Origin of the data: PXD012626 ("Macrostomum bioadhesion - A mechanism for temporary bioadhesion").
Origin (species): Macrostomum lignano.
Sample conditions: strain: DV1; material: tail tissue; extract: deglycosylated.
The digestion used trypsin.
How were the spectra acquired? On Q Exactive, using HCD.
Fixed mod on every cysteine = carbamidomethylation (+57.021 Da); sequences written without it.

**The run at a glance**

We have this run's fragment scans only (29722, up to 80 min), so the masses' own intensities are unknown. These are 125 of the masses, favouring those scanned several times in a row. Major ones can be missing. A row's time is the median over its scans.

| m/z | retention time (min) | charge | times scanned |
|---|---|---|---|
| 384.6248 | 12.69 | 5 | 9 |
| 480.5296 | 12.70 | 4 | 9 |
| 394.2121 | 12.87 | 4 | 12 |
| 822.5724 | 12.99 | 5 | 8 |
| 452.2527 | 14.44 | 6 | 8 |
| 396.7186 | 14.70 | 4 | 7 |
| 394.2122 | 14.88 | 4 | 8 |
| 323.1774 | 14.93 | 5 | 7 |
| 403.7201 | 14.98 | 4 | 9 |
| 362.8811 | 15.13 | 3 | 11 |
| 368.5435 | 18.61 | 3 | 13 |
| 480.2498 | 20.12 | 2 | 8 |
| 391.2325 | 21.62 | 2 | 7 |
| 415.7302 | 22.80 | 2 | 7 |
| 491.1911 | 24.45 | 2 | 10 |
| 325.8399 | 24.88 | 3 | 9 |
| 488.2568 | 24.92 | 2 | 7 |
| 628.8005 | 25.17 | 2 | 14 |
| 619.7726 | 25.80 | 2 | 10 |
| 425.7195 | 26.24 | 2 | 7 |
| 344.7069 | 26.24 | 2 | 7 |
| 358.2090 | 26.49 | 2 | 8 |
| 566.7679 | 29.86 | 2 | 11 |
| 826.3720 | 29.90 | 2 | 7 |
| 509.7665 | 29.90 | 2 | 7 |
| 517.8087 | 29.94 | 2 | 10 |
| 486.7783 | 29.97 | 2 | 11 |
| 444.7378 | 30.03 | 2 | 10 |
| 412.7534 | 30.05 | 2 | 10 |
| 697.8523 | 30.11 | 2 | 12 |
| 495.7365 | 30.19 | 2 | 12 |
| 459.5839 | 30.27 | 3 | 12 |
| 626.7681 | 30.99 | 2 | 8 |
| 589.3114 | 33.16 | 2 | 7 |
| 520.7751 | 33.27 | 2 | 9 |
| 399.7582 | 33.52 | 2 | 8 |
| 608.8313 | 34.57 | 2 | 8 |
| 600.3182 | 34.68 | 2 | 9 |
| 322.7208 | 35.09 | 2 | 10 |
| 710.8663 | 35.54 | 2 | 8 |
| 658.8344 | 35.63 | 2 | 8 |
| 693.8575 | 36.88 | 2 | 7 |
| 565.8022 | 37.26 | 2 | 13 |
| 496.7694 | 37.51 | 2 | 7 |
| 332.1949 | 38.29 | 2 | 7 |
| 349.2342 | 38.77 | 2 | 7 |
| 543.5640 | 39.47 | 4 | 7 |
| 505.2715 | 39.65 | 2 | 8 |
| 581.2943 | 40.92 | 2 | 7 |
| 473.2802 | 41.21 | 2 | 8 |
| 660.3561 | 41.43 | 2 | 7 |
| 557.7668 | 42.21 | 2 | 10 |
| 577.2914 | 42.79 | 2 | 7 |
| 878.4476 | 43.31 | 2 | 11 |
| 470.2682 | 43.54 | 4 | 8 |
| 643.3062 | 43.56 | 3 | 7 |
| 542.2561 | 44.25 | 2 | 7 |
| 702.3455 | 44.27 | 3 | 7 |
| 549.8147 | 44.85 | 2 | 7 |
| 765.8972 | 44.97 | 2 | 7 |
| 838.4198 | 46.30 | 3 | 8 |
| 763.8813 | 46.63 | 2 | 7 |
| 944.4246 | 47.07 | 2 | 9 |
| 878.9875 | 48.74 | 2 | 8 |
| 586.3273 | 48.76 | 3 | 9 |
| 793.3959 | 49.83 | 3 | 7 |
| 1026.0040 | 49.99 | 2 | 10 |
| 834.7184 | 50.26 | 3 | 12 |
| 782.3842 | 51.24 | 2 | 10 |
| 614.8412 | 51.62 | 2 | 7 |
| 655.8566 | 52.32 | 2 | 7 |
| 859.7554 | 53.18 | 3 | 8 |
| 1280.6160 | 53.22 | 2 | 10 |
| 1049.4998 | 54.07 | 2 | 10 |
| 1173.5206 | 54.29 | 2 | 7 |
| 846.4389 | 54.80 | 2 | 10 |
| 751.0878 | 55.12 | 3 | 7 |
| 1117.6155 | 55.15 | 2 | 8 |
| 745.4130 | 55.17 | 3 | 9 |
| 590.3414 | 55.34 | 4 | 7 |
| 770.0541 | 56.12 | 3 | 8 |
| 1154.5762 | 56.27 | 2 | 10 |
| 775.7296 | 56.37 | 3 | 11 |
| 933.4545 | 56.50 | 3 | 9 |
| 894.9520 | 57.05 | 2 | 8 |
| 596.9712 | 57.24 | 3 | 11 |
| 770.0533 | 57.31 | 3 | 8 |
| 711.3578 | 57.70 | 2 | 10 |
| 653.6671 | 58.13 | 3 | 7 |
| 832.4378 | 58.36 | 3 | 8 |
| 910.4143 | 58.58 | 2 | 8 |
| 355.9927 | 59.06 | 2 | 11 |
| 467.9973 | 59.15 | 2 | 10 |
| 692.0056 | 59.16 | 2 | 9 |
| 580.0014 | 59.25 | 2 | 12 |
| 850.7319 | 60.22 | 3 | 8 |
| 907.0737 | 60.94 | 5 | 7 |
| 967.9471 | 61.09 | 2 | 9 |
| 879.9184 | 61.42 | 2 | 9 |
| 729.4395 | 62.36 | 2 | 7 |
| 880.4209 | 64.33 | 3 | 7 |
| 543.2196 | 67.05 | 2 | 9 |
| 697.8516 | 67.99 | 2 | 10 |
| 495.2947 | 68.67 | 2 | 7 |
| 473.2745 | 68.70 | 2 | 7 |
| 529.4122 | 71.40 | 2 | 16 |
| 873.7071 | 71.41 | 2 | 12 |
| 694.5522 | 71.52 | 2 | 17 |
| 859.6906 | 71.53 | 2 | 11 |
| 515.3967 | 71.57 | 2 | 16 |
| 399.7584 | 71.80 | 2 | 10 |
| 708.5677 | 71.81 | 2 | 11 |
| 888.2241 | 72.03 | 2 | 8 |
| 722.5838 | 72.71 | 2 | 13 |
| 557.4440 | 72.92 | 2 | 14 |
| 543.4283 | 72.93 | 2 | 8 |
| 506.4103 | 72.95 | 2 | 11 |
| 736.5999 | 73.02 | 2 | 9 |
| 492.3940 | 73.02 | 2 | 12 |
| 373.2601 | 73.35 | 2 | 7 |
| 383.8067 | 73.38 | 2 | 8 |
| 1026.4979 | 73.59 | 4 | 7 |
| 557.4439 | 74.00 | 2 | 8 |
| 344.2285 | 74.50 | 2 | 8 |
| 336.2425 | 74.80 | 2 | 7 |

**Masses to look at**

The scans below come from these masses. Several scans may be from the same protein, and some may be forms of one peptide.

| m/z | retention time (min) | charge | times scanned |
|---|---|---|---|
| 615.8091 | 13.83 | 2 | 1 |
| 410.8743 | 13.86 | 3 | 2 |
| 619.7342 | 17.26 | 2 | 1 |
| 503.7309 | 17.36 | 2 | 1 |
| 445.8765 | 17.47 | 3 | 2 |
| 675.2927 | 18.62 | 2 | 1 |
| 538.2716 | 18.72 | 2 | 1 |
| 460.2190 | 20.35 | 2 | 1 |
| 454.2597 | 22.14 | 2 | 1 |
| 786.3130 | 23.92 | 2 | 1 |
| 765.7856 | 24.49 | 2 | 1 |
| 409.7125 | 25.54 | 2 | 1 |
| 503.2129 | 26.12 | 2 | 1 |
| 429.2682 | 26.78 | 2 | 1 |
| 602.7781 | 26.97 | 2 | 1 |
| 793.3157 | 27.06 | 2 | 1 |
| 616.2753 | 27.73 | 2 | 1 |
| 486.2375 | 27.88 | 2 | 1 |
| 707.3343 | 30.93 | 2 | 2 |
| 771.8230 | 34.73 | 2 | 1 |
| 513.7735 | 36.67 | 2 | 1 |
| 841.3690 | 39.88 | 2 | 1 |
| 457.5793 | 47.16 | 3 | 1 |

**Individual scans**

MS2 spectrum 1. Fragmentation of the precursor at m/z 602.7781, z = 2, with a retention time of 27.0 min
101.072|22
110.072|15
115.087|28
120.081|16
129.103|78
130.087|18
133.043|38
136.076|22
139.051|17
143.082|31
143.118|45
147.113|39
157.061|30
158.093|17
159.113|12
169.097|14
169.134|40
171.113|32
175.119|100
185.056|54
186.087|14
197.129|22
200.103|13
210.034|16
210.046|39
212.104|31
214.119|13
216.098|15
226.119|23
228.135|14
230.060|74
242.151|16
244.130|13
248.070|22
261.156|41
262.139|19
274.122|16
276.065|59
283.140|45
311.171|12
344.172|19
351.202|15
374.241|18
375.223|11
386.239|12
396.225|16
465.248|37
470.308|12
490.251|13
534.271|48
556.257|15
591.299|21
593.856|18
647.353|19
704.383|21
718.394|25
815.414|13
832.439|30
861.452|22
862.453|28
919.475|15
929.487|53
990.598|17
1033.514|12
Ranked matches:
1. CDPNAICINK (confidence 99%)
From: Adhesion protein 1 (A0A411ACX2)
Marked peaks: {"129.103": "y1-H2O", "130.087": "y1-NH3", "133.043": "a1", "147.113": "y1", "244.130": "y2-NH3", "248.070": "a2", "261.156": "y2", "276.065": "b2", "283.140": "internal-PNA", "374.241": "y3", "396.225": "internal-PNAI", "465.248": "y8^2+", "534.271": "y4", "556.257": "internal-PNAIC", "647.353": "y5", "718.394": "y6", "815.414": "y7-NH3", "832.439": "y7", "929.487": "y8"}
Looks chimeric with: VANSQITDIDK, charge 2, m/z 602.32; its peaks: b2 171.113, y2 262.139, y3 375.223, y4 490.251, y5 591.299, y6 704.383, y8 919.475, y9 1033.514

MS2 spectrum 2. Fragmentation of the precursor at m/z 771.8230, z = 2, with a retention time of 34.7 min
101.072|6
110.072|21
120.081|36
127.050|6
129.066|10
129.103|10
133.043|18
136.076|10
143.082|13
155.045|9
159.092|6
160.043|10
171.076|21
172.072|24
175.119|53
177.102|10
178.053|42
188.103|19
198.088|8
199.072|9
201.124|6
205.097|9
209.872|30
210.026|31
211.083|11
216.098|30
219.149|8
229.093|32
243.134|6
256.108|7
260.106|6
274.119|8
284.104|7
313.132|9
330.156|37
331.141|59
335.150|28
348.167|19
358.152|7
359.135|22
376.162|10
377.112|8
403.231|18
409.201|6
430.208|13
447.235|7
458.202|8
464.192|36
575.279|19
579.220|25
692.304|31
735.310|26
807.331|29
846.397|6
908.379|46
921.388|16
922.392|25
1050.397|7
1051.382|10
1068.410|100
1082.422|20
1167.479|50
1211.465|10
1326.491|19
Ranked matches:
1. GNGFVCTDIDECR (confidence 99%)
From: Adhesion protein 1 (A0A411ACX2)
Marked peaks: {"120.081": "immonium F", "133.043": "immonium C(cam)", "155.045": "b2-NH3", "172.072": "b2", "175.119": "y1", "177.102": "internal-GF-CO", "205.097": "internal-GF", "211.083": "b3-H2O", "229.093": "b3", "260.106": "internal-VC", "335.150": "y2", "348.167": "a4", "358.152": "b4-H2O", "359.135": "b4-NH3", "376.162": "b4", "377.112": "internal-CTD", "458.202": "b5-NH3", "464.192": "y3", "579.220": "y4", "692.304": "y5", "807.331": "y6", "908.379": "y7", "1050.397": "y8-H2O", "1051.382": "y8-NH3", "1068.410": "y8", "1167.479": "y9"}

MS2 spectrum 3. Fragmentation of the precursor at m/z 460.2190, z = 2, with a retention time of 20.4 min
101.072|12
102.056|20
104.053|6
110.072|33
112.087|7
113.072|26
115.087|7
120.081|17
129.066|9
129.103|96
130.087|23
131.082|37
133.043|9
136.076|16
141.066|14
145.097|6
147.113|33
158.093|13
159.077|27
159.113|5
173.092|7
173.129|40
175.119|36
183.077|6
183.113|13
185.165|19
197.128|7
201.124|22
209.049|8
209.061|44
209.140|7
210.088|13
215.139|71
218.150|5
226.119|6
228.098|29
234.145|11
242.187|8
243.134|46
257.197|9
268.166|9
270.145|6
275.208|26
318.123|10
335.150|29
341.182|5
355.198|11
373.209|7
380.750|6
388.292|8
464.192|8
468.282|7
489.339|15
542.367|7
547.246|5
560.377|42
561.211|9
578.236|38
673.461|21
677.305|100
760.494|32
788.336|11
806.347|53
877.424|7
Ranked matches:
1. IEVNECR (confidence 99%)
From: Adhesion protein 1 (A0A411ACX2)
Marked peaks: {"102.056": "immonium E", "112.087": "immonium R-NH3", "133.043": "immonium C(cam)", "158.093": "y1-NH3", "175.119": "y1", "215.139": "a2", "243.134": "b2", "318.123": "y2-NH3", "335.150": "y2", "464.192": "y3", "561.211": "y4-NH3", "578.236": "y4", "677.305": "y5", "788.336": "y6-H2O", "806.347": "y6"}
Looks chimeric with: GTSLATIKK, charge 2, m/z 459.79; its peaks: y1 147.113, b2 159.077, y2 275.208, y3 388.292, y4 489.339, y5 560.377, y6 673.461, y7 760.494

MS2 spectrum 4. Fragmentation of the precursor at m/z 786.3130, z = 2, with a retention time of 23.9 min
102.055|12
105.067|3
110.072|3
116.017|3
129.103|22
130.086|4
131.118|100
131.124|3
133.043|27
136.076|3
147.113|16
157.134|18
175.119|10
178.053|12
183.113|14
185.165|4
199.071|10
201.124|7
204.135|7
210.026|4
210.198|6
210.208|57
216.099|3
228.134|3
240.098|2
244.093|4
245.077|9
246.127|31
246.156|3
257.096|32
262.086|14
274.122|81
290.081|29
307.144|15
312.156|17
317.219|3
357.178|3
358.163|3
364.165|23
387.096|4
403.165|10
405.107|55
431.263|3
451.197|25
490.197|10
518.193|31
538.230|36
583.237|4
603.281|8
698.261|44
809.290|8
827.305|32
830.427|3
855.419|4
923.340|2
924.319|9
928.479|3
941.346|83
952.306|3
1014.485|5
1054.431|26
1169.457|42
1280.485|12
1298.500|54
Ranked matches:
1. LCEDINECSSGCK (confidence 99%)
From: Adhesion protein 1 (A0A411ACX2)
Marked peaks: {"102.055": "immonium E", "129.103": "y1-H2O", "130.086": "y1-NH3", "133.043": "immonium C(cam)", "147.113": "y1", "216.099": "internal-NE-CO", "228.134": "internal-IN", "244.093": "internal-NE", "245.077": "internal-ED", "246.127": "a2", "262.086": "internal-CE-CO", "274.122": "b2", "290.081": "internal-CE", "307.144": "y2", "357.178": "internal-INE", "358.163": "internal-EDI", "364.165": "y3", "387.096": "internal-CED-H2O", "403.165": "b3", "405.107": "internal-CED", "451.197": "y4", "490.197": "a4", "518.193": "b4", "538.230": "y5", "698.261": "y6", "809.290": "y7-H2O", "827.305": "y7", "923.340": "y8-H2O", "924.319": "y8-NH3", "941.346": "y8", "1054.431": "y9", "1169.457": "y10", "1280.485": "y11-H2O", "1298.500": "y11"}

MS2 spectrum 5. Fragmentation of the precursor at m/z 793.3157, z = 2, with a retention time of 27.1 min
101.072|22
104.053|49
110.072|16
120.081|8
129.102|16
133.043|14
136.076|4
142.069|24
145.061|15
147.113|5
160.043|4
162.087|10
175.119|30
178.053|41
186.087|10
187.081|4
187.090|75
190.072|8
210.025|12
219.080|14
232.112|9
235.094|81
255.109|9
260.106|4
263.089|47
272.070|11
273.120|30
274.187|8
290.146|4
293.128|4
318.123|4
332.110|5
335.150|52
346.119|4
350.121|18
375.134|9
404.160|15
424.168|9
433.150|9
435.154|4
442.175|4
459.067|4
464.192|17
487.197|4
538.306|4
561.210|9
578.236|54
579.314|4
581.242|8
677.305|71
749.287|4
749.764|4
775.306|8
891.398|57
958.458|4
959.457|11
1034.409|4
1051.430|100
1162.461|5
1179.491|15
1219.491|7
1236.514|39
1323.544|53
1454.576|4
Ranked matches:
1. MMSGQCVDVNECR (confidence 99%)
From: Adhesion protein 1 (A0A411ACX2)
Marked peaks: {"101.072": "immonium Q", "104.053": "immonium M", "133.043": "immonium C(cam)", "145.061": "internal-SG", "175.119": "y1", "186.087": "internal-GQ", "219.080": "internal-MS", "232.112": "internal-CV-CO", "235.094": "a2", "255.109": "internal-SGQ-H2O", "260.106": "internal-CV", "263.089": "b2", "273.120": "internal-SGQ", "318.123": "y2-NH3", "332.110": "b3-H2O", "335.150": "y2", "346.119": "internal-GQC", "350.121": "b3", "375.134": "internal-CVD", "404.160": "internal-MSGQ", "433.150": "internal-SGQC", "464.192": "y3", "561.210": "y4-NH3", "578.236": "y4", "581.242": "y9-H2O^2+", "677.305": "y5", "775.306": "y6-NH3", "891.398": "y7", "1034.409": "y8-NH3", "1051.430": "y8", "1162.461": "y9-NH3", "1179.491": "y9", "1219.491": "y10-NH3", "1236.514": "y10", "1323.544": "y11", "1454.576": "y12"}

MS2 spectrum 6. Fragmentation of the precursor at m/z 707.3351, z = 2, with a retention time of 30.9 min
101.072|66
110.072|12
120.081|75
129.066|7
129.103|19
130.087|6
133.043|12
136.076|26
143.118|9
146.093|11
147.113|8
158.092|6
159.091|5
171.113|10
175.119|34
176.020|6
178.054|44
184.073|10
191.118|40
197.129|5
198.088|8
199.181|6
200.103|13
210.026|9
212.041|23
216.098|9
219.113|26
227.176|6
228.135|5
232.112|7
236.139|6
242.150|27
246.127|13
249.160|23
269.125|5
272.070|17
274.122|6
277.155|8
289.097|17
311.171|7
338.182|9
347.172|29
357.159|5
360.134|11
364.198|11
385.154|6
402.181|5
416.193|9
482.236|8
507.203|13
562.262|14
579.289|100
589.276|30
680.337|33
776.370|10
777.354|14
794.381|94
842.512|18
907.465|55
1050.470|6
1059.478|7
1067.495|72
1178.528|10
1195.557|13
Ranked matches:
1. FAQCINTPGSYR (confidence 99%)
From: Adhesion protein 1 (A0A411ACX2)
Marked peaks: {"101.072": "immonium Q", "120.081": "immonium F", "133.043": "immonium C(cam)", "136.076": "immonium Y", "158.092": "y1-NH3", "175.119": "y1", "191.118": "a2", "198.088": "internal-NT-H2O", "200.103": "internal-AQ", "216.098": "internal-NT", "219.113": "b2", "228.135": "internal-IN", "246.127": "internal-CI-CO", "274.122": "internal-CI", "289.097": "internal-QC", "338.182": "y2", "347.172": "b3", "360.134": "internal-AQC", "402.181": "internal-QCI", "482.236": "y4", "507.203": "b4", "562.262": "y5-NH3", "579.289": "y5", "589.276": "y10-H2O^2+", "680.337": "y6", "776.370": "y7-H2O", "777.354": "y7-NH3", "794.381": "y7", "907.465": "y8", "1050.470": "y9-NH3", "1067.495": "y9", "1178.528": "y10-NH3", "1195.557": "y10"}

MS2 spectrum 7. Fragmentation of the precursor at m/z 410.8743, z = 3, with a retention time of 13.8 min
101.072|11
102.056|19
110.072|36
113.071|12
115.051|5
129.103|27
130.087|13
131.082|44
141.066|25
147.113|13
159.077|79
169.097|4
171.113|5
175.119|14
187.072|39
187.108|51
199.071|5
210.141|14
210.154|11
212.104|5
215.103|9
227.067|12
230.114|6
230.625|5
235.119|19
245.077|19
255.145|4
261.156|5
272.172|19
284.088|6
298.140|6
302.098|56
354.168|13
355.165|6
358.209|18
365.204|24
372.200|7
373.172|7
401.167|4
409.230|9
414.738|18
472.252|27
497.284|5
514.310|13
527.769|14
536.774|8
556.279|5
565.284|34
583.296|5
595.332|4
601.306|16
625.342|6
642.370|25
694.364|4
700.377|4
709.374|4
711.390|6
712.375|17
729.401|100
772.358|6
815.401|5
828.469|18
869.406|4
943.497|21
Ranked matches:
1. TGEDVSQRPNK (confidence 99%)
From: Adhesion protein 1 (A0A411ACX2)
Marked peaks: {"101.072": "immonium Q", "102.056": "immonium E", "129.103": "y1-H2O", "130.087": "y1-NH3", "131.082": "y2^2+", "141.066": "b2-H2O", "147.113": "y1", "159.077": "b2", "169.097": "internal-VS-H2O", "187.072": "internal-GE", "187.108": "internal-VS", "212.104": "internal-PN", "215.103": "internal-DV", "227.067": "internal-ED-H2O", "245.077": "internal-ED", "261.156": "y2", "284.088": "internal-GED-H2O", "302.098": "internal-GED", "358.209": "y3", "365.204": "y6^2+", "372.200": "internal-SQR", "401.167": "internal-GEDV", "414.738": "y7^2+", "472.252": "y8^2+", "497.284": "y4-NH3", "514.310": "y4", "527.769": "y9-H2O^2+", "536.774": "y9^2+", "556.279": "y10-H2O^2+", "565.284": "y10^2+", "625.342": "y5-NH3", "642.370": "y5", "711.390": "y6-H2O", "712.375": "y6-NH3", "729.401": "y6", "828.469": "y7", "943.497": "y8"}
Looks chimeric with: HPHAQPTCNSVHPR, charge 4, m/z 410.20; its peaks: y1 175.119, b2 235.119, y2 272.172, y3 409.230, y5 595.332, y6 709.374, y7 869.406

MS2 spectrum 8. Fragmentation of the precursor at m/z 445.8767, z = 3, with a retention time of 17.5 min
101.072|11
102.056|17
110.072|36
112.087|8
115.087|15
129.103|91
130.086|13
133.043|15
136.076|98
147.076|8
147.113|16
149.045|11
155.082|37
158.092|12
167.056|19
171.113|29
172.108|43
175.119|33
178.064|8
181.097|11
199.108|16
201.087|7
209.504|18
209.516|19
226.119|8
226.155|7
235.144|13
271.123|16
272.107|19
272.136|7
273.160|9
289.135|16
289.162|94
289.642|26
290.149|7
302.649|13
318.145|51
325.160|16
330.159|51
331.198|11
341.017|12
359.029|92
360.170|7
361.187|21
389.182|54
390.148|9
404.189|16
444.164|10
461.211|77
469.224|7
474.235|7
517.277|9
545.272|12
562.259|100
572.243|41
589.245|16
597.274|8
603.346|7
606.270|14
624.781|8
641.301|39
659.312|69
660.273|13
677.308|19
Ranked matches:
1. CKPGYAPTGDGGR (confidence 98%)
From: Adhesion protein 1 (A0A411ACX2)
Marked peaks: {"112.087": "immonium R-NH3", "133.043": "a1", "136.076": "immonium Y", "155.082": "internal-PG", "158.092": "y1-NH3", "171.113": "internal-PT-CO", "175.119": "y1", "181.097": "internal-PT-H2O", "199.108": "internal-PT", "226.155": "internal-KP", "271.123": "b2-H2O", "272.107": "b2-NH3", "272.136": "y3-NH3", "289.135": "b2", "289.162": "y3", "318.145": "internal-PGY", "330.159": "y7^2+", "389.182": "internal-PGYA", "404.189": "y4", "461.211": "y5", "562.259": "y6", "572.243": "b12-H2O^2+", "589.245": "b5-NH3", "606.270": "b5", "641.301": "y7-H2O", "659.312": "y7", "677.308": "b6"}

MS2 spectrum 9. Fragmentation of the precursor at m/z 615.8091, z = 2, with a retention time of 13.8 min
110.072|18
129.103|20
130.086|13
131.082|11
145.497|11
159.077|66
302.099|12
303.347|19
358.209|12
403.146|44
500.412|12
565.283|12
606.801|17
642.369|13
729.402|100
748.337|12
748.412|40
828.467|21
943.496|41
Same neutral mass as scan 7, in a different charge state and at about the same time. Shared peaks include that scan's b2, y3, y5, y6, y7, y8 and y10^2+.
Ranked matches:
1. TGEDVSQRPNK (confidence 99%)
From: Adhesion protein 1 (A0A411ACX2)
Marked peaks: {"129.103": "y1-H2O", "130.086": "y1-NH3", "131.082": "a2", "159.077": "b2", "302.099": "internal-GED", "358.209": "y3", "403.146": "b4", "565.283": "y10^2+", "606.801": "prec-H2O^2+", "642.369": "y5", "729.402": "y6", "828.467": "y7", "943.496": "y8"}

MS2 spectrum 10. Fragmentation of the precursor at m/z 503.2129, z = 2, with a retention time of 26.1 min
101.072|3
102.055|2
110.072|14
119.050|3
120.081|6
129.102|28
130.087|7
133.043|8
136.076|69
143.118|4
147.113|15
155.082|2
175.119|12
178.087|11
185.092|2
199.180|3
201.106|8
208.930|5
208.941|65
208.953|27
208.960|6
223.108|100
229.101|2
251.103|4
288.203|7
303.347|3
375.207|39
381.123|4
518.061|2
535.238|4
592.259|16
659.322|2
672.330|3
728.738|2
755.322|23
Ranked matches:
1. SYYGCPMK (confidence 99%)
From: Adhesion protein 1 (A0A411ACX2)
Marked peaks: {"129.102": "y1-H2O", "130.087": "y1-NH3", "133.043": "immonium C(cam)", "136.076": "immonium Y", "147.113": "y1", "201.106": "internal-PM-CO", "223.108": "a2", "229.101": "internal-PM", "251.103": "b2", "375.207": "y3", "381.123": "internal-YGC", "535.238": "y4", "592.259": "y5", "755.322": "y6"}

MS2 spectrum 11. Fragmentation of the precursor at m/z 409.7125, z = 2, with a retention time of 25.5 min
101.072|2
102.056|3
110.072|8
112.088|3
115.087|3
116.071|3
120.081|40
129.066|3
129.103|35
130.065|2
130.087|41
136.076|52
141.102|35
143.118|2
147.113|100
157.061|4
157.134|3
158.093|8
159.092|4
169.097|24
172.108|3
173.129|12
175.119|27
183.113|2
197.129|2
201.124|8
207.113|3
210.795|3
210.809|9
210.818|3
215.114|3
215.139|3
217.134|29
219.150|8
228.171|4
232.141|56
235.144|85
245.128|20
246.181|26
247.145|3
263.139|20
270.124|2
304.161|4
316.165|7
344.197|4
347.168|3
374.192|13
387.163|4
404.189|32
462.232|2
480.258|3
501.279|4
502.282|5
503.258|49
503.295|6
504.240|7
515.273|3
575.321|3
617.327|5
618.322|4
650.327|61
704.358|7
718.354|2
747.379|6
Ranked matches:
1. APFVGDGR (confidence 99%)
From: Adhesion protein 1 (A0A411ACX2)
Marked peaks: {"112.088": "immonium R-NH3", "120.081": "immonium F", "141.102": "a2", "158.093": "y1-NH3", "169.097": "b2", "175.119": "y1", "215.114": "y2-NH3", "232.141": "y2", "316.165": "b3", "344.197": "internal-PFV", "347.168": "y3", "374.192": "y7^2+", "387.163": "y4-NH3", "404.189": "y4", "503.258": "y5", "650.327": "y6", "747.379": "y7"}

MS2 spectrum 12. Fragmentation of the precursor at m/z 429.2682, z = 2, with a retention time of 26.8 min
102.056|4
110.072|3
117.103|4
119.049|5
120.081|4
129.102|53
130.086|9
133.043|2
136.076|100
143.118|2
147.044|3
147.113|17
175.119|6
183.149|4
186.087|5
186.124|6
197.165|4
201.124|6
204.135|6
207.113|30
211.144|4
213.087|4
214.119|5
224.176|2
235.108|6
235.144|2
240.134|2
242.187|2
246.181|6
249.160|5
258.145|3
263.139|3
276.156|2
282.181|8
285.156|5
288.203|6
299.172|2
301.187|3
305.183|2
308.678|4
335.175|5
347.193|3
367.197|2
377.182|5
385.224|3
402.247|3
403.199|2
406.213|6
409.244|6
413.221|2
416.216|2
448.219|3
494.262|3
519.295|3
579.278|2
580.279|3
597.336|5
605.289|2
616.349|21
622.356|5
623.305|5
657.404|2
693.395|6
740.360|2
Ranked matches:
1. KIPLAMGK (confidence 99%)
From: Adhesion protein 1 (A0A411ACX2)
Marked peaks: {"129.102": "y1-H2O", "130.086": "y1-NH3", "147.113": "y1", "186.124": "y2-H2O", "204.135": "y2", "224.176": "b2-H2O", "242.187": "b2", "308.678": "y6^2+", "335.175": "y3", "406.213": "y4", "519.295": "y5", "616.349": "y6"}

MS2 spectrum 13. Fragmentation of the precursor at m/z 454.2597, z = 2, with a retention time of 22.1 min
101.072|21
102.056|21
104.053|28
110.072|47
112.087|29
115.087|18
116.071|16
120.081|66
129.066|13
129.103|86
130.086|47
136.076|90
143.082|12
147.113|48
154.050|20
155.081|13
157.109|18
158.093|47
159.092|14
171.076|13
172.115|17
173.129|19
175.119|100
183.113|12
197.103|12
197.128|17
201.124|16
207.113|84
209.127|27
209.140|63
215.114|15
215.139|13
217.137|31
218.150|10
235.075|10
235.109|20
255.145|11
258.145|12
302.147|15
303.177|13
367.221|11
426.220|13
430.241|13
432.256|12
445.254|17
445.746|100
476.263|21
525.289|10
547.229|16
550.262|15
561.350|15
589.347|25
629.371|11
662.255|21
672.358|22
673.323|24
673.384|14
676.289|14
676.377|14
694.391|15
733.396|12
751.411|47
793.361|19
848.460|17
Ranked matches:
1. RGYVLSGR (confidence 99%)
From: Adhesion protein 1 (A0A411ACX2)
Marked peaks: {"112.087": "immonium R-NH3", "136.076": "immonium Y", "157.109": "y1-H2O", "158.093": "y1-NH3", "175.119": "y1", "197.103": "b2-NH3", "215.114": "y2-NH3", "258.145": "internal-LSG", "302.147": "y3-NH3", "432.256": "y4", "445.254": "prec-H2O^2+", "445.746": "prec-NH3^2+", "476.263": "b4", "561.350": "a5", "589.347": "b5", "676.377": "b6", "694.391": "y6", "733.396": "b7", "751.411": "y7"}

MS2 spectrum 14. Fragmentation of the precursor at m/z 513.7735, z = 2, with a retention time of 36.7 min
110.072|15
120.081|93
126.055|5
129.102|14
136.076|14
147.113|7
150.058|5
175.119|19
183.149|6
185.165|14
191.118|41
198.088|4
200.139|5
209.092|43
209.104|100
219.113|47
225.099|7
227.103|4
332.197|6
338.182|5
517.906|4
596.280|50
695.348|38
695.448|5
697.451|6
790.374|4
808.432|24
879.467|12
Ranked matches:
1. FALVGNSYR (confidence 99%)
From: Adhesion protein 1 (A0A411ACX2)
Marked peaks: {"120.081": "immonium F", "136.076": "immonium Y", "175.119": "y1", "191.118": "a2", "219.113": "b2", "332.197": "b3", "338.182": "y2", "596.280": "y5", "695.348": "y6", "808.432": "y7", "879.467": "y8"}

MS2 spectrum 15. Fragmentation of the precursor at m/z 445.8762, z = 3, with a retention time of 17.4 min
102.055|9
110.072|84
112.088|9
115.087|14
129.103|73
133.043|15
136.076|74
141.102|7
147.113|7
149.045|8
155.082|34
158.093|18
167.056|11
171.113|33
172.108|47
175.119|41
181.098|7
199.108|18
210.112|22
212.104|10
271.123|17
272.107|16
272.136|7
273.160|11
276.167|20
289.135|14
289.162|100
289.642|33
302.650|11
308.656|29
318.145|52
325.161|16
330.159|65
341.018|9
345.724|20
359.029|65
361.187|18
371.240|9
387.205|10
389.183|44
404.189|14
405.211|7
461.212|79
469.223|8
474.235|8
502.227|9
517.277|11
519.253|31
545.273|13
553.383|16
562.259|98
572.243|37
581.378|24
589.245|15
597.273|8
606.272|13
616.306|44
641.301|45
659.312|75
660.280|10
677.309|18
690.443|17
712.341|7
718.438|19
Same precursor as scan 8 and at about the same time. Shared peaks include that scan's b6, y1, y3, y4, y5, y6, y7 and y7^2+.
Ranked matches:
1. CKPGYAPTGDGGR (confidence 98%)
From: Adhesion protein 1 (A0A411ACX2)
Marked peaks: {"112.088": "immonium R-NH3", "133.043": "a1", "136.076": "immonium Y", "155.082": "internal-PG", "158.093": "y1-NH3", "171.113": "internal-PT-CO", "175.119": "y1", "181.098": "internal-PT-H2O", "199.108": "internal-PT", "271.123": "b2-H2O", "272.107": "b2-NH3", "272.136": "y3-NH3", "289.135": "b2", "289.162": "y3", "318.145": "internal-PGY", "330.159": "y7^2+", "389.183": "internal-PGYA", "404.189": "y4", "461.212": "y5", "562.259": "y6", "572.243": "b12-H2O^2+", "589.245": "b5-NH3", "606.272": "b5", "641.301": "y7-H2O", "659.312": "y7", "660.280": "b6-NH3", "677.309": "b6", "712.341": "y8-H2O"}
Looks chimeric with: LTRPLHPNETR, charge 3, m/z 445.25; its peaks: y2 276.167, b3 371.240, y3 405.211, y4 519.253, b5 581.378, y5 616.306, b6 718.438

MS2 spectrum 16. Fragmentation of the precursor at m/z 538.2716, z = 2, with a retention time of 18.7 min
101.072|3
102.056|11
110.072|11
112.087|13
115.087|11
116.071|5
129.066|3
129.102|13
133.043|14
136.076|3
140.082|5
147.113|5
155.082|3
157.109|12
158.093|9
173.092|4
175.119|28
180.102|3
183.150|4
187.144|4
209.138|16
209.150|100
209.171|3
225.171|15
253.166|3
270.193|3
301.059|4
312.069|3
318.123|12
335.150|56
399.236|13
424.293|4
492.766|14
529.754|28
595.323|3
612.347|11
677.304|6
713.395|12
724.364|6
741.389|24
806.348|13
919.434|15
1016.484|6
Against scan 3, the neutral mass is about 156.11 Da heavier. Shared peaks include that scan's y1, y2, y5 and y6. Shifted by that mass: scan 3's b2 to 399.236 (b3 here).
Ranked matches:
1. RIEVNECR (confidence 99%)
From: Adhesion protein 1 (A0A411ACX2)
Marked peaks: {"102.056": "immonium E", "112.087": "immonium R-NH3", "133.043": "immonium C(cam)", "157.109": "y1-H2O", "158.093": "y1-NH3", "175.119": "y1", "253.166": "b2-NH3", "270.193": "b2", "318.123": "y2-NH3", "335.150": "y2", "399.236": "b3", "529.754": "prec-NH3^2+", "595.323": "b5-NH3", "612.347": "b5", "677.304": "y5", "713.395": "a6", "724.364": "b6-NH3", "741.389": "b6", "806.348": "y6", "919.434": "y7"}

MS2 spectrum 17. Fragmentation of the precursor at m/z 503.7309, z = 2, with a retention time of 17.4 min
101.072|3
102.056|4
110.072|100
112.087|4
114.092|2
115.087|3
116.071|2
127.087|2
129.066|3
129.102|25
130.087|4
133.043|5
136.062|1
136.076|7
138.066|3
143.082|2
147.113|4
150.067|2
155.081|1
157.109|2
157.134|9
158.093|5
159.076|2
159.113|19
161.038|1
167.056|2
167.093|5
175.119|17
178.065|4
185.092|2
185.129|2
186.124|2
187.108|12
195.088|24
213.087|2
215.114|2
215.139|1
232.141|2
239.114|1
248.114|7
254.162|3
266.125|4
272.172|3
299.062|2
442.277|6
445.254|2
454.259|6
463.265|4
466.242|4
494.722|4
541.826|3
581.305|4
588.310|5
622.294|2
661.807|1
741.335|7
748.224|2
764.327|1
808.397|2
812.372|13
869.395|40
Ranked matches:
1. HGACSYVGR (confidence 99%)
From: Adhesion protein 1 (A0A411ACX2)
Marked peaks: {"101.072": "internal-GA-CO", "110.072": "immonium H", "112.087": "immonium R-NH3", "129.066": "internal-GA", "133.043": "immonium C(cam)", "136.076": "immonium Y", "157.109": "y1-H2O", "158.093": "y1-NH3", "167.093": "a2", "175.119": "y1", "195.088": "b2", "215.114": "y2-NH3", "232.141": "y2", "248.114": "b3-H2O", "266.125": "b3", "494.722": "prec-H2O^2+", "581.305": "y5", "741.335": "y6", "812.372": "y7", "869.395": "y8"}

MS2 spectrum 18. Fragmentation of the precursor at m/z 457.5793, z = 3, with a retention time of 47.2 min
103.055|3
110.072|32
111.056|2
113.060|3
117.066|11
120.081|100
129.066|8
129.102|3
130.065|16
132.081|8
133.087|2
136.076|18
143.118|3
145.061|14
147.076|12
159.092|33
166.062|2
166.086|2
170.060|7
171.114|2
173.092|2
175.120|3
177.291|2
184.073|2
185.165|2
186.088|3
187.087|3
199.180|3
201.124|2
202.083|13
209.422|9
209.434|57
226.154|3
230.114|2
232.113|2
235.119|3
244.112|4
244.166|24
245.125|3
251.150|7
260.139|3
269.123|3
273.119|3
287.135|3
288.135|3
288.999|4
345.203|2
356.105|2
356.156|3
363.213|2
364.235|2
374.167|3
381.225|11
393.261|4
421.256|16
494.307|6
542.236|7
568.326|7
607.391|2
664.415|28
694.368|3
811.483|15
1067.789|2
Ranked matches:
1. SGGATWFGLIHPK (confidence 99%)
From: Adhesion protein 1 (A0A411ACX2)
Marked peaks: {"110.072": "immonium H", "117.066": "a2", "120.081": "immonium F", "129.066": "internal-GA", "129.102": "y1-H2O", "143.118": "internal-GL-CO", "145.061": "b2", "159.092": "immonium W", "171.114": "internal-GL", "173.092": "internal-AT", "184.073": "b3-H2O", "186.088": "internal-GGA", "202.083": "b3", "226.154": "y2-H2O", "230.114": "internal-GAT", "235.119": "internal-HP", "244.166": "y2", "245.125": "a4", "251.150": "internal-IH", "260.139": "internal-TW-CO", "273.119": "b4", "287.135": "internal-GGAT", "288.135": "internal-TW", "356.156": "b5-H2O", "363.213": "y3-H2O", "364.235": "internal-LIH", "374.167": "b5", "381.225": "y3", "421.256": "internal-GLIH", "494.307": "y4", "542.236": "b6-H2O", "607.391": "y5", "664.415": "y6", "811.483": "y7"}

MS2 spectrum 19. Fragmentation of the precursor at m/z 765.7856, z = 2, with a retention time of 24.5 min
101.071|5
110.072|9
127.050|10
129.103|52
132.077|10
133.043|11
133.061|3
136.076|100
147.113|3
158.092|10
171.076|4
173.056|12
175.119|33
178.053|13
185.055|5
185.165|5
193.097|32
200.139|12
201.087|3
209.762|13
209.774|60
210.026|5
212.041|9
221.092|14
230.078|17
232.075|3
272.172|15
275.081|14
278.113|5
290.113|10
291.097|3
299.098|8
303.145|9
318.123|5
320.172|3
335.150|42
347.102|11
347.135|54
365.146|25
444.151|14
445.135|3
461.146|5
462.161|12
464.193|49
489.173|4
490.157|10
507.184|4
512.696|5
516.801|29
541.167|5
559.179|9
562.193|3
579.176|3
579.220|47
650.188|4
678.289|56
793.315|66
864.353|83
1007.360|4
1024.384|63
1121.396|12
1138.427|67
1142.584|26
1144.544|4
Ranked matches:
1. GDGYNCADVDECR (confidence 99%)
From: Adhesion protein 1 (A0A411ACX2)
Marked peaks: {"133.043": "immonium C(cam)", "136.076": "immonium Y", "158.092": "y1-NH3", "173.056": "b2", "175.119": "y1", "193.097": "internal-GY-CO", "221.092": "internal-GY", "230.078": "b3", "232.075": "internal-CA", "275.081": "internal-NC", "278.113": "internal-YN", "318.123": "y2-NH3", "335.150": "y2", "347.102": "internal-CAD", "461.146": "internal-NCAD", "464.193": "y3", "489.173": "b5-H2O", "490.157": "b5-NH3", "507.184": "b5", "512.696": "y8^2+", "562.193": "y4-NH3", "579.220": "y4", "650.188": "b6-NH3", "678.289": "y5", "793.315": "y6", "864.353": "y7", "1007.360": "y8-NH3", "1024.384": "y8", "1121.396": "y9-NH3", "1138.427": "y9"}

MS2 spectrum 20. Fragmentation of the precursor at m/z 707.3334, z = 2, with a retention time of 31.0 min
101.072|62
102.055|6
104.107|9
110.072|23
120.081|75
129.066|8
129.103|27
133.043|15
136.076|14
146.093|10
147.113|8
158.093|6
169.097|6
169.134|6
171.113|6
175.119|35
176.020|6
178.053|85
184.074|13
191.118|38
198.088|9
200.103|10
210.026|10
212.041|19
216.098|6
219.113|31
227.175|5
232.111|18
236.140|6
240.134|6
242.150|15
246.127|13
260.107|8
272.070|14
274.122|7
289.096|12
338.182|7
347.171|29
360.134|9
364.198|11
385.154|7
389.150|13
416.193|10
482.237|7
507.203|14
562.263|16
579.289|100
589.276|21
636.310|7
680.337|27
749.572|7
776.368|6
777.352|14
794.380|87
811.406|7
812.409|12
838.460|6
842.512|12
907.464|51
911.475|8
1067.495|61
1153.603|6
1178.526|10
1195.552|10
Same precursor as scan 6 and at about the same time. Recurring here: scan 6's y2, y4, y5, y6, y7, y8, y9 and y10.
Ranked matches:
1. FAQCINTPGSYR (confidence 99%)
From: Adhesion protein 1 (A0A411ACX2)
Marked peaks: {"101.072": "immonium Q", "120.081": "immonium F", "133.043": "immonium C(cam)", "136.076": "immonium Y", "158.093": "y1-NH3", "175.119": "y1", "191.118": "a2", "198.088": "internal-NT-H2O", "200.103": "internal-AQ", "216.098": "internal-NT", "219.113": "b2", "246.127": "internal-CI-CO", "274.122": "internal-CI", "289.096": "internal-QC", "338.182": "y2", "347.171": "b3", "360.134": "internal-AQC", "482.237": "y4", "507.203": "b4", "562.263": "y5-NH3", "579.289": "y5", "589.276": "y10-H2O^2+", "680.337": "y6", "776.368": "y7-H2O", "777.352": "y7-NH3", "794.380": "y7", "907.464": "y8", "1067.495": "y9", "1178.526": "y10-NH3", "1195.552": "y10"}

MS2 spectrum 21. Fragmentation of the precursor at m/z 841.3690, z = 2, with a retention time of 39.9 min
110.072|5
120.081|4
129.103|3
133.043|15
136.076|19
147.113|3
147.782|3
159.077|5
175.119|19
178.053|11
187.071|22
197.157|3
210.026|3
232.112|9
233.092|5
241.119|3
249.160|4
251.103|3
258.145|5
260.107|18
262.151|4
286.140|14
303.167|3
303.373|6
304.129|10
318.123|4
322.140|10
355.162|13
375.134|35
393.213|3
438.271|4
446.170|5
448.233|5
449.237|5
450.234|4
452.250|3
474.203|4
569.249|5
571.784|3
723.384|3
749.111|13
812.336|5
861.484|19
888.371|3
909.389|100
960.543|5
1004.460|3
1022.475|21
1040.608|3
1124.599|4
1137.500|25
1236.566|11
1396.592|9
Ranked matches:
1. DAVCVDLPGGEYACR (confidence 99%)
From: Adhesion protein 1 (A0A411ACX2)
Marked peaks: {"133.043": "immonium C(cam)", "136.076": "immonium Y", "159.077": "a2", "175.119": "y1", "187.071": "b2", "232.112": "internal-VC-CO", "258.145": "a3", "260.107": "internal-VC", "286.140": "b3", "318.123": "y2-NH3", "375.134": "internal-CVD", "446.170": "b4", "474.203": "internal-VCVD", "569.249": "y4", "812.336": "y7", "909.389": "y8", "1004.460": "y9-H2O", "1022.475": "y9", "1137.500": "y10", "1236.566": "y11", "1396.592": "y12"}

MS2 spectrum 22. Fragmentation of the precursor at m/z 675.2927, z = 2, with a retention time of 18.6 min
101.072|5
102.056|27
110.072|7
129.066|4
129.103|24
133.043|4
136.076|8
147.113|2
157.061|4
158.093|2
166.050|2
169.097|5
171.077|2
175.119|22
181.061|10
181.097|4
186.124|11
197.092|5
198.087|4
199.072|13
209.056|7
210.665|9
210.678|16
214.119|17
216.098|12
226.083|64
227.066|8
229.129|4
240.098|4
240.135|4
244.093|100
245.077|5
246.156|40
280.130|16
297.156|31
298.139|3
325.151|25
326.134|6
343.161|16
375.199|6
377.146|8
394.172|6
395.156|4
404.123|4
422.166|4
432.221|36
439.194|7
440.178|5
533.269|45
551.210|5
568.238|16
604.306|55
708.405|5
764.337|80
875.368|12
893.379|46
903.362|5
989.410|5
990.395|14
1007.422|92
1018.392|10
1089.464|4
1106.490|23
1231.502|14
Ranked matches:
1. ENVNECATGEAR (confidence 99%)
From: Adhesion protein 1 (A0A411ACX2)
Marked peaks: {"102.056": "a1", "133.043": "immonium C(cam)", "158.093": "y1-NH3", "175.119": "y1", "186.124": "internal-NV-CO", "214.119": "internal-NV", "216.098": "a2", "226.083": "b2-H2O", "227.066": "b2-NH3", "229.129": "y2-NH3", "244.093": "b2", "246.156": "y2", "325.151": "b3-H2O", "326.134": "b3-NH3", "343.161": "b3", "375.199": "y3", "404.123": "internal-NEC", "432.221": "y4", "439.194": "b4-H2O", "440.178": "b4-NH3", "533.269": "y5", "568.238": "b5-H2O", "604.306": "y6", "764.337": "y7", "875.368": "y8-H2O", "893.379": "y8", "989.410": "y9-H2O", "990.395": "y9-NH3", "1007.422": "y9", "1089.464": "y10-NH3", "1106.490": "y10"}

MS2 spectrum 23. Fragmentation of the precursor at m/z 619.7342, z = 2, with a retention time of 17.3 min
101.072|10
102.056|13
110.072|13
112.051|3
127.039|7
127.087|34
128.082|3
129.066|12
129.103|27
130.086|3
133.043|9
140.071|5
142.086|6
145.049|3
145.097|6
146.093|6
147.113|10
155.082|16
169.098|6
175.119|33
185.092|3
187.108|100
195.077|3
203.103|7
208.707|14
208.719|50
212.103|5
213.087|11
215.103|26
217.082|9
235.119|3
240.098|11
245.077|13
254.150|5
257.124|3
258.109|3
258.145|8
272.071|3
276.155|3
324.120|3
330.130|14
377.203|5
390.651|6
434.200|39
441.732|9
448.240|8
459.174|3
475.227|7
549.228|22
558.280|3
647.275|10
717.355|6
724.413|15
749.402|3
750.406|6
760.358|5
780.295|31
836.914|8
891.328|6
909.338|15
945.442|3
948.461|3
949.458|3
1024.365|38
Ranked matches:
1. DVDECADGSDR (confidence 99%)
From: Adhesion protein 1 (A0A411ACX2)
Marked peaks: {"102.056": "immonium E", "133.043": "immonium C(cam)", "175.119": "y1", "187.108": "a2", "215.103": "b2", "217.082": "internal-DE-CO", "245.077": "internal-DE", "330.130": "b3", "390.651": "y7^2+", "434.200": "y4", "459.174": "b4", "549.228": "y5", "780.295": "y7", "891.328": "y8-H2O", "909.338": "y8", "1024.365": "y9"}

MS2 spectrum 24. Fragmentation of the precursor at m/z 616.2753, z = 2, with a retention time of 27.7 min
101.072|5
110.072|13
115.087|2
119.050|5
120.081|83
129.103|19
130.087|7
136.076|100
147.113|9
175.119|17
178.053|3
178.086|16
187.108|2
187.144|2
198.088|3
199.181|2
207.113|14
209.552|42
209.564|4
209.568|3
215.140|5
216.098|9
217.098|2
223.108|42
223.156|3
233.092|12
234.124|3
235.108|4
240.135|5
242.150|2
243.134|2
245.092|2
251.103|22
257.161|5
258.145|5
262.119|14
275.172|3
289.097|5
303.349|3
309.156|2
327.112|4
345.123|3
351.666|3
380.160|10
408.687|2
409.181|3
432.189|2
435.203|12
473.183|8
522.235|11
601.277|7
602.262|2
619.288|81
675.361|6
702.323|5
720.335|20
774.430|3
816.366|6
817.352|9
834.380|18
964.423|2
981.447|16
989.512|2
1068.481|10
Ranked matches:
1. YSFNTPSCQK (confidence 99%)
From: Adhesion protein 1 (A0A411ACX2)
Marked peaks: {"101.072": "immonium Q", "120.081": "immonium F", "129.103": "y1-H2O", "130.087": "y1-NH3", "136.076": "immonium Y", "147.113": "y1", "198.088": "internal-NT-H2O", "207.113": "internal-SF-CO", "216.098": "internal-NT", "217.098": "internal-SF-H2O", "223.108": "a2", "233.092": "b2-H2O", "234.124": "internal-FN-CO", "235.108": "internal-SF", "251.103": "b2", "257.161": "y2-H2O", "258.145": "y2-NH3", "262.119": "internal-FN", "275.172": "y2", "289.097": "internal-CQ", "327.112": "internal-PSC-H2O", "345.123": "internal-PSC", "351.666": "y6-H2O^2+", "380.160": "b3-H2O", "408.687": "y7-H2O^2+", "409.181": "y7-NH3^2+", "435.203": "y3", "473.183": "internal-PSCQ", "522.235": "y4", "601.277": "y5-H2O", "602.262": "y5-NH3", "619.288": "y5", "702.323": "y6-H2O", "720.335": "y6", "816.366": "y7-H2O", "817.352": "y7-NH3", "834.380": "y7", "964.423": "y8-NH3", "981.447": "y8", "1068.481": "y9"}

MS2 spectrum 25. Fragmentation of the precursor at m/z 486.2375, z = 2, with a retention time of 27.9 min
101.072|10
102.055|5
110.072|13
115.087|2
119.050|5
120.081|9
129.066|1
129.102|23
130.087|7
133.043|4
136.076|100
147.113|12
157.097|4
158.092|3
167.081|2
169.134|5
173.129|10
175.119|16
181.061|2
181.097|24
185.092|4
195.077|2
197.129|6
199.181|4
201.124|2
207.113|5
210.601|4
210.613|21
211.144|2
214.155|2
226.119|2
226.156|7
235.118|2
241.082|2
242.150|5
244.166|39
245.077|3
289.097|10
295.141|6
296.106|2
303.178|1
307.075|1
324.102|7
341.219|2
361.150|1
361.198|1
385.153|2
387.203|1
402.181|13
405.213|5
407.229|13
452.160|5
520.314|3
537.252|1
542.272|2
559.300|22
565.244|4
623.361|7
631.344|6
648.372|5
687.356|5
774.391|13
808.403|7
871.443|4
Ranked matches:
1. YCQLYPK (confidence 99%)
From: Adhesion protein 1 (A0A411ACX2)
Marked peaks: {"101.072": "immonium Q", "129.102": "y1-H2O", "130.087": "y1-NH3", "133.043": "immonium C(cam)", "136.076": "immonium Y", "147.113": "y1", "214.155": "internal-QL-CO", "226.156": "y2-H2O", "242.150": "internal-QL", "244.166": "y2", "289.097": "internal-CQ", "296.106": "a2", "324.102": "b2", "402.181": "internal-CQL", "405.213": "internal-QLY", "407.229": "y3", "452.160": "b3", "520.314": "y4", "537.252": "a4", "565.244": "b4", "631.344": "y5-NH3", "648.372": "y5", "808.403": "y6"}

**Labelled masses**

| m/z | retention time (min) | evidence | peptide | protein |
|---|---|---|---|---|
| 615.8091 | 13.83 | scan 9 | TGEDVSQRPNK | Adhesion protein 1 (A0A411ACX2) |
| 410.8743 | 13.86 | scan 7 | TGEDVSQRPNK | Adhesion protein 1 (A0A411ACX2) |
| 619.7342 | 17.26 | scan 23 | DVDECADGSDR | Adhesion protein 1 (A0A411ACX2) |
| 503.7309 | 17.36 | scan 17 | HGACSYVGR | Adhesion protein 1 (A0A411ACX2) |
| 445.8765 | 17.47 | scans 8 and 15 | CKPGYAPTGDGGR | Adhesion protein 1 (A0A411ACX2) |
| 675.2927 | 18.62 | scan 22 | ENVNECATGEAR | Adhesion protein 1 (A0A411ACX2) |
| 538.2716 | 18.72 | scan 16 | RIEVNECR | Adhesion protein 1 (A0A411ACX2) |
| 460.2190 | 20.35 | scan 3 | IEVNECR | Adhesion protein 1 (A0A411ACX2) |
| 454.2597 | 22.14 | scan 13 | RGYVLSGR | Adhesion protein 1 (A0A411ACX2) |
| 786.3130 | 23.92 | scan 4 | LCEDINECSSGCK | Adhesion protein 1 (A0A411ACX2) |
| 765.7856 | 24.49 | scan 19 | GDGYNCADVDECR | Adhesion protein 1 (A0A411ACX2) |
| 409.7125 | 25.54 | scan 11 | APFVGDGR | Adhesion protein 1 (A0A411ACX2) |
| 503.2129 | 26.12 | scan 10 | SYYGCPMK | Adhesion protein 1 (A0A411ACX2) |
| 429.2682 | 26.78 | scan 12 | KIPLAMGK | Adhesion protein 1 (A0A411ACX2) |
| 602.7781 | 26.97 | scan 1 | CDPNAICINK | Adhesion protein 1 (A0A411ACX2) |
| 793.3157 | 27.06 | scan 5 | MMSGQCVDVNECR | Adhesion protein 1 (A0A411ACX2) |
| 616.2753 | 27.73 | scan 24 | YSFNTPSCQK | Adhesion protein 1 (A0A411ACX2) |
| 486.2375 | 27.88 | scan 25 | YCQLYPK | Adhesion protein 1 (A0A411ACX2) |
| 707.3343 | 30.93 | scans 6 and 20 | FAQCINTPGSYR | Adhesion protein 1 (A0A411ACX2) |
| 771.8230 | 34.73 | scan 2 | GNGFVCTDIDECR | Adhesion protein 1 (A0A411ACX2) |
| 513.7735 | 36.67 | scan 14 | FALVGNSYR | Adhesion protein 1 (A0A411ACX2) |
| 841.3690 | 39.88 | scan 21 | DAVCVDLPGGEYACR | Adhesion protein 1 (A0A411ACX2) |
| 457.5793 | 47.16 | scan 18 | SGGATWFGLIHPK | Adhesion protein 1 (A0A411ACX2) |

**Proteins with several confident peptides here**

- Scans 1, 2, 3, 4, 5, 6, 7, 8, 9, 10, 11, 12, 13, 14, 15, 16, 17, 18, 19, 20, 21, 22, 23, 24 and 25: 22 peptides of Adhesion protein 1 (A0A411ACX2). These scans cover residues 2787-2794, 2831-2837, 2920-2932, 3000-3008, 3200-3219, 3328-3335, 3342-3351, 3375-3382, 3540-3552, 3611-3625, 3637-3649, 3680-3691, 3722-3732, 3794-3801, 3913-3925, 3954-3966, 4016-4027, 4126-4133, 4203-4215 and 4262-4271 of its 5407 residues.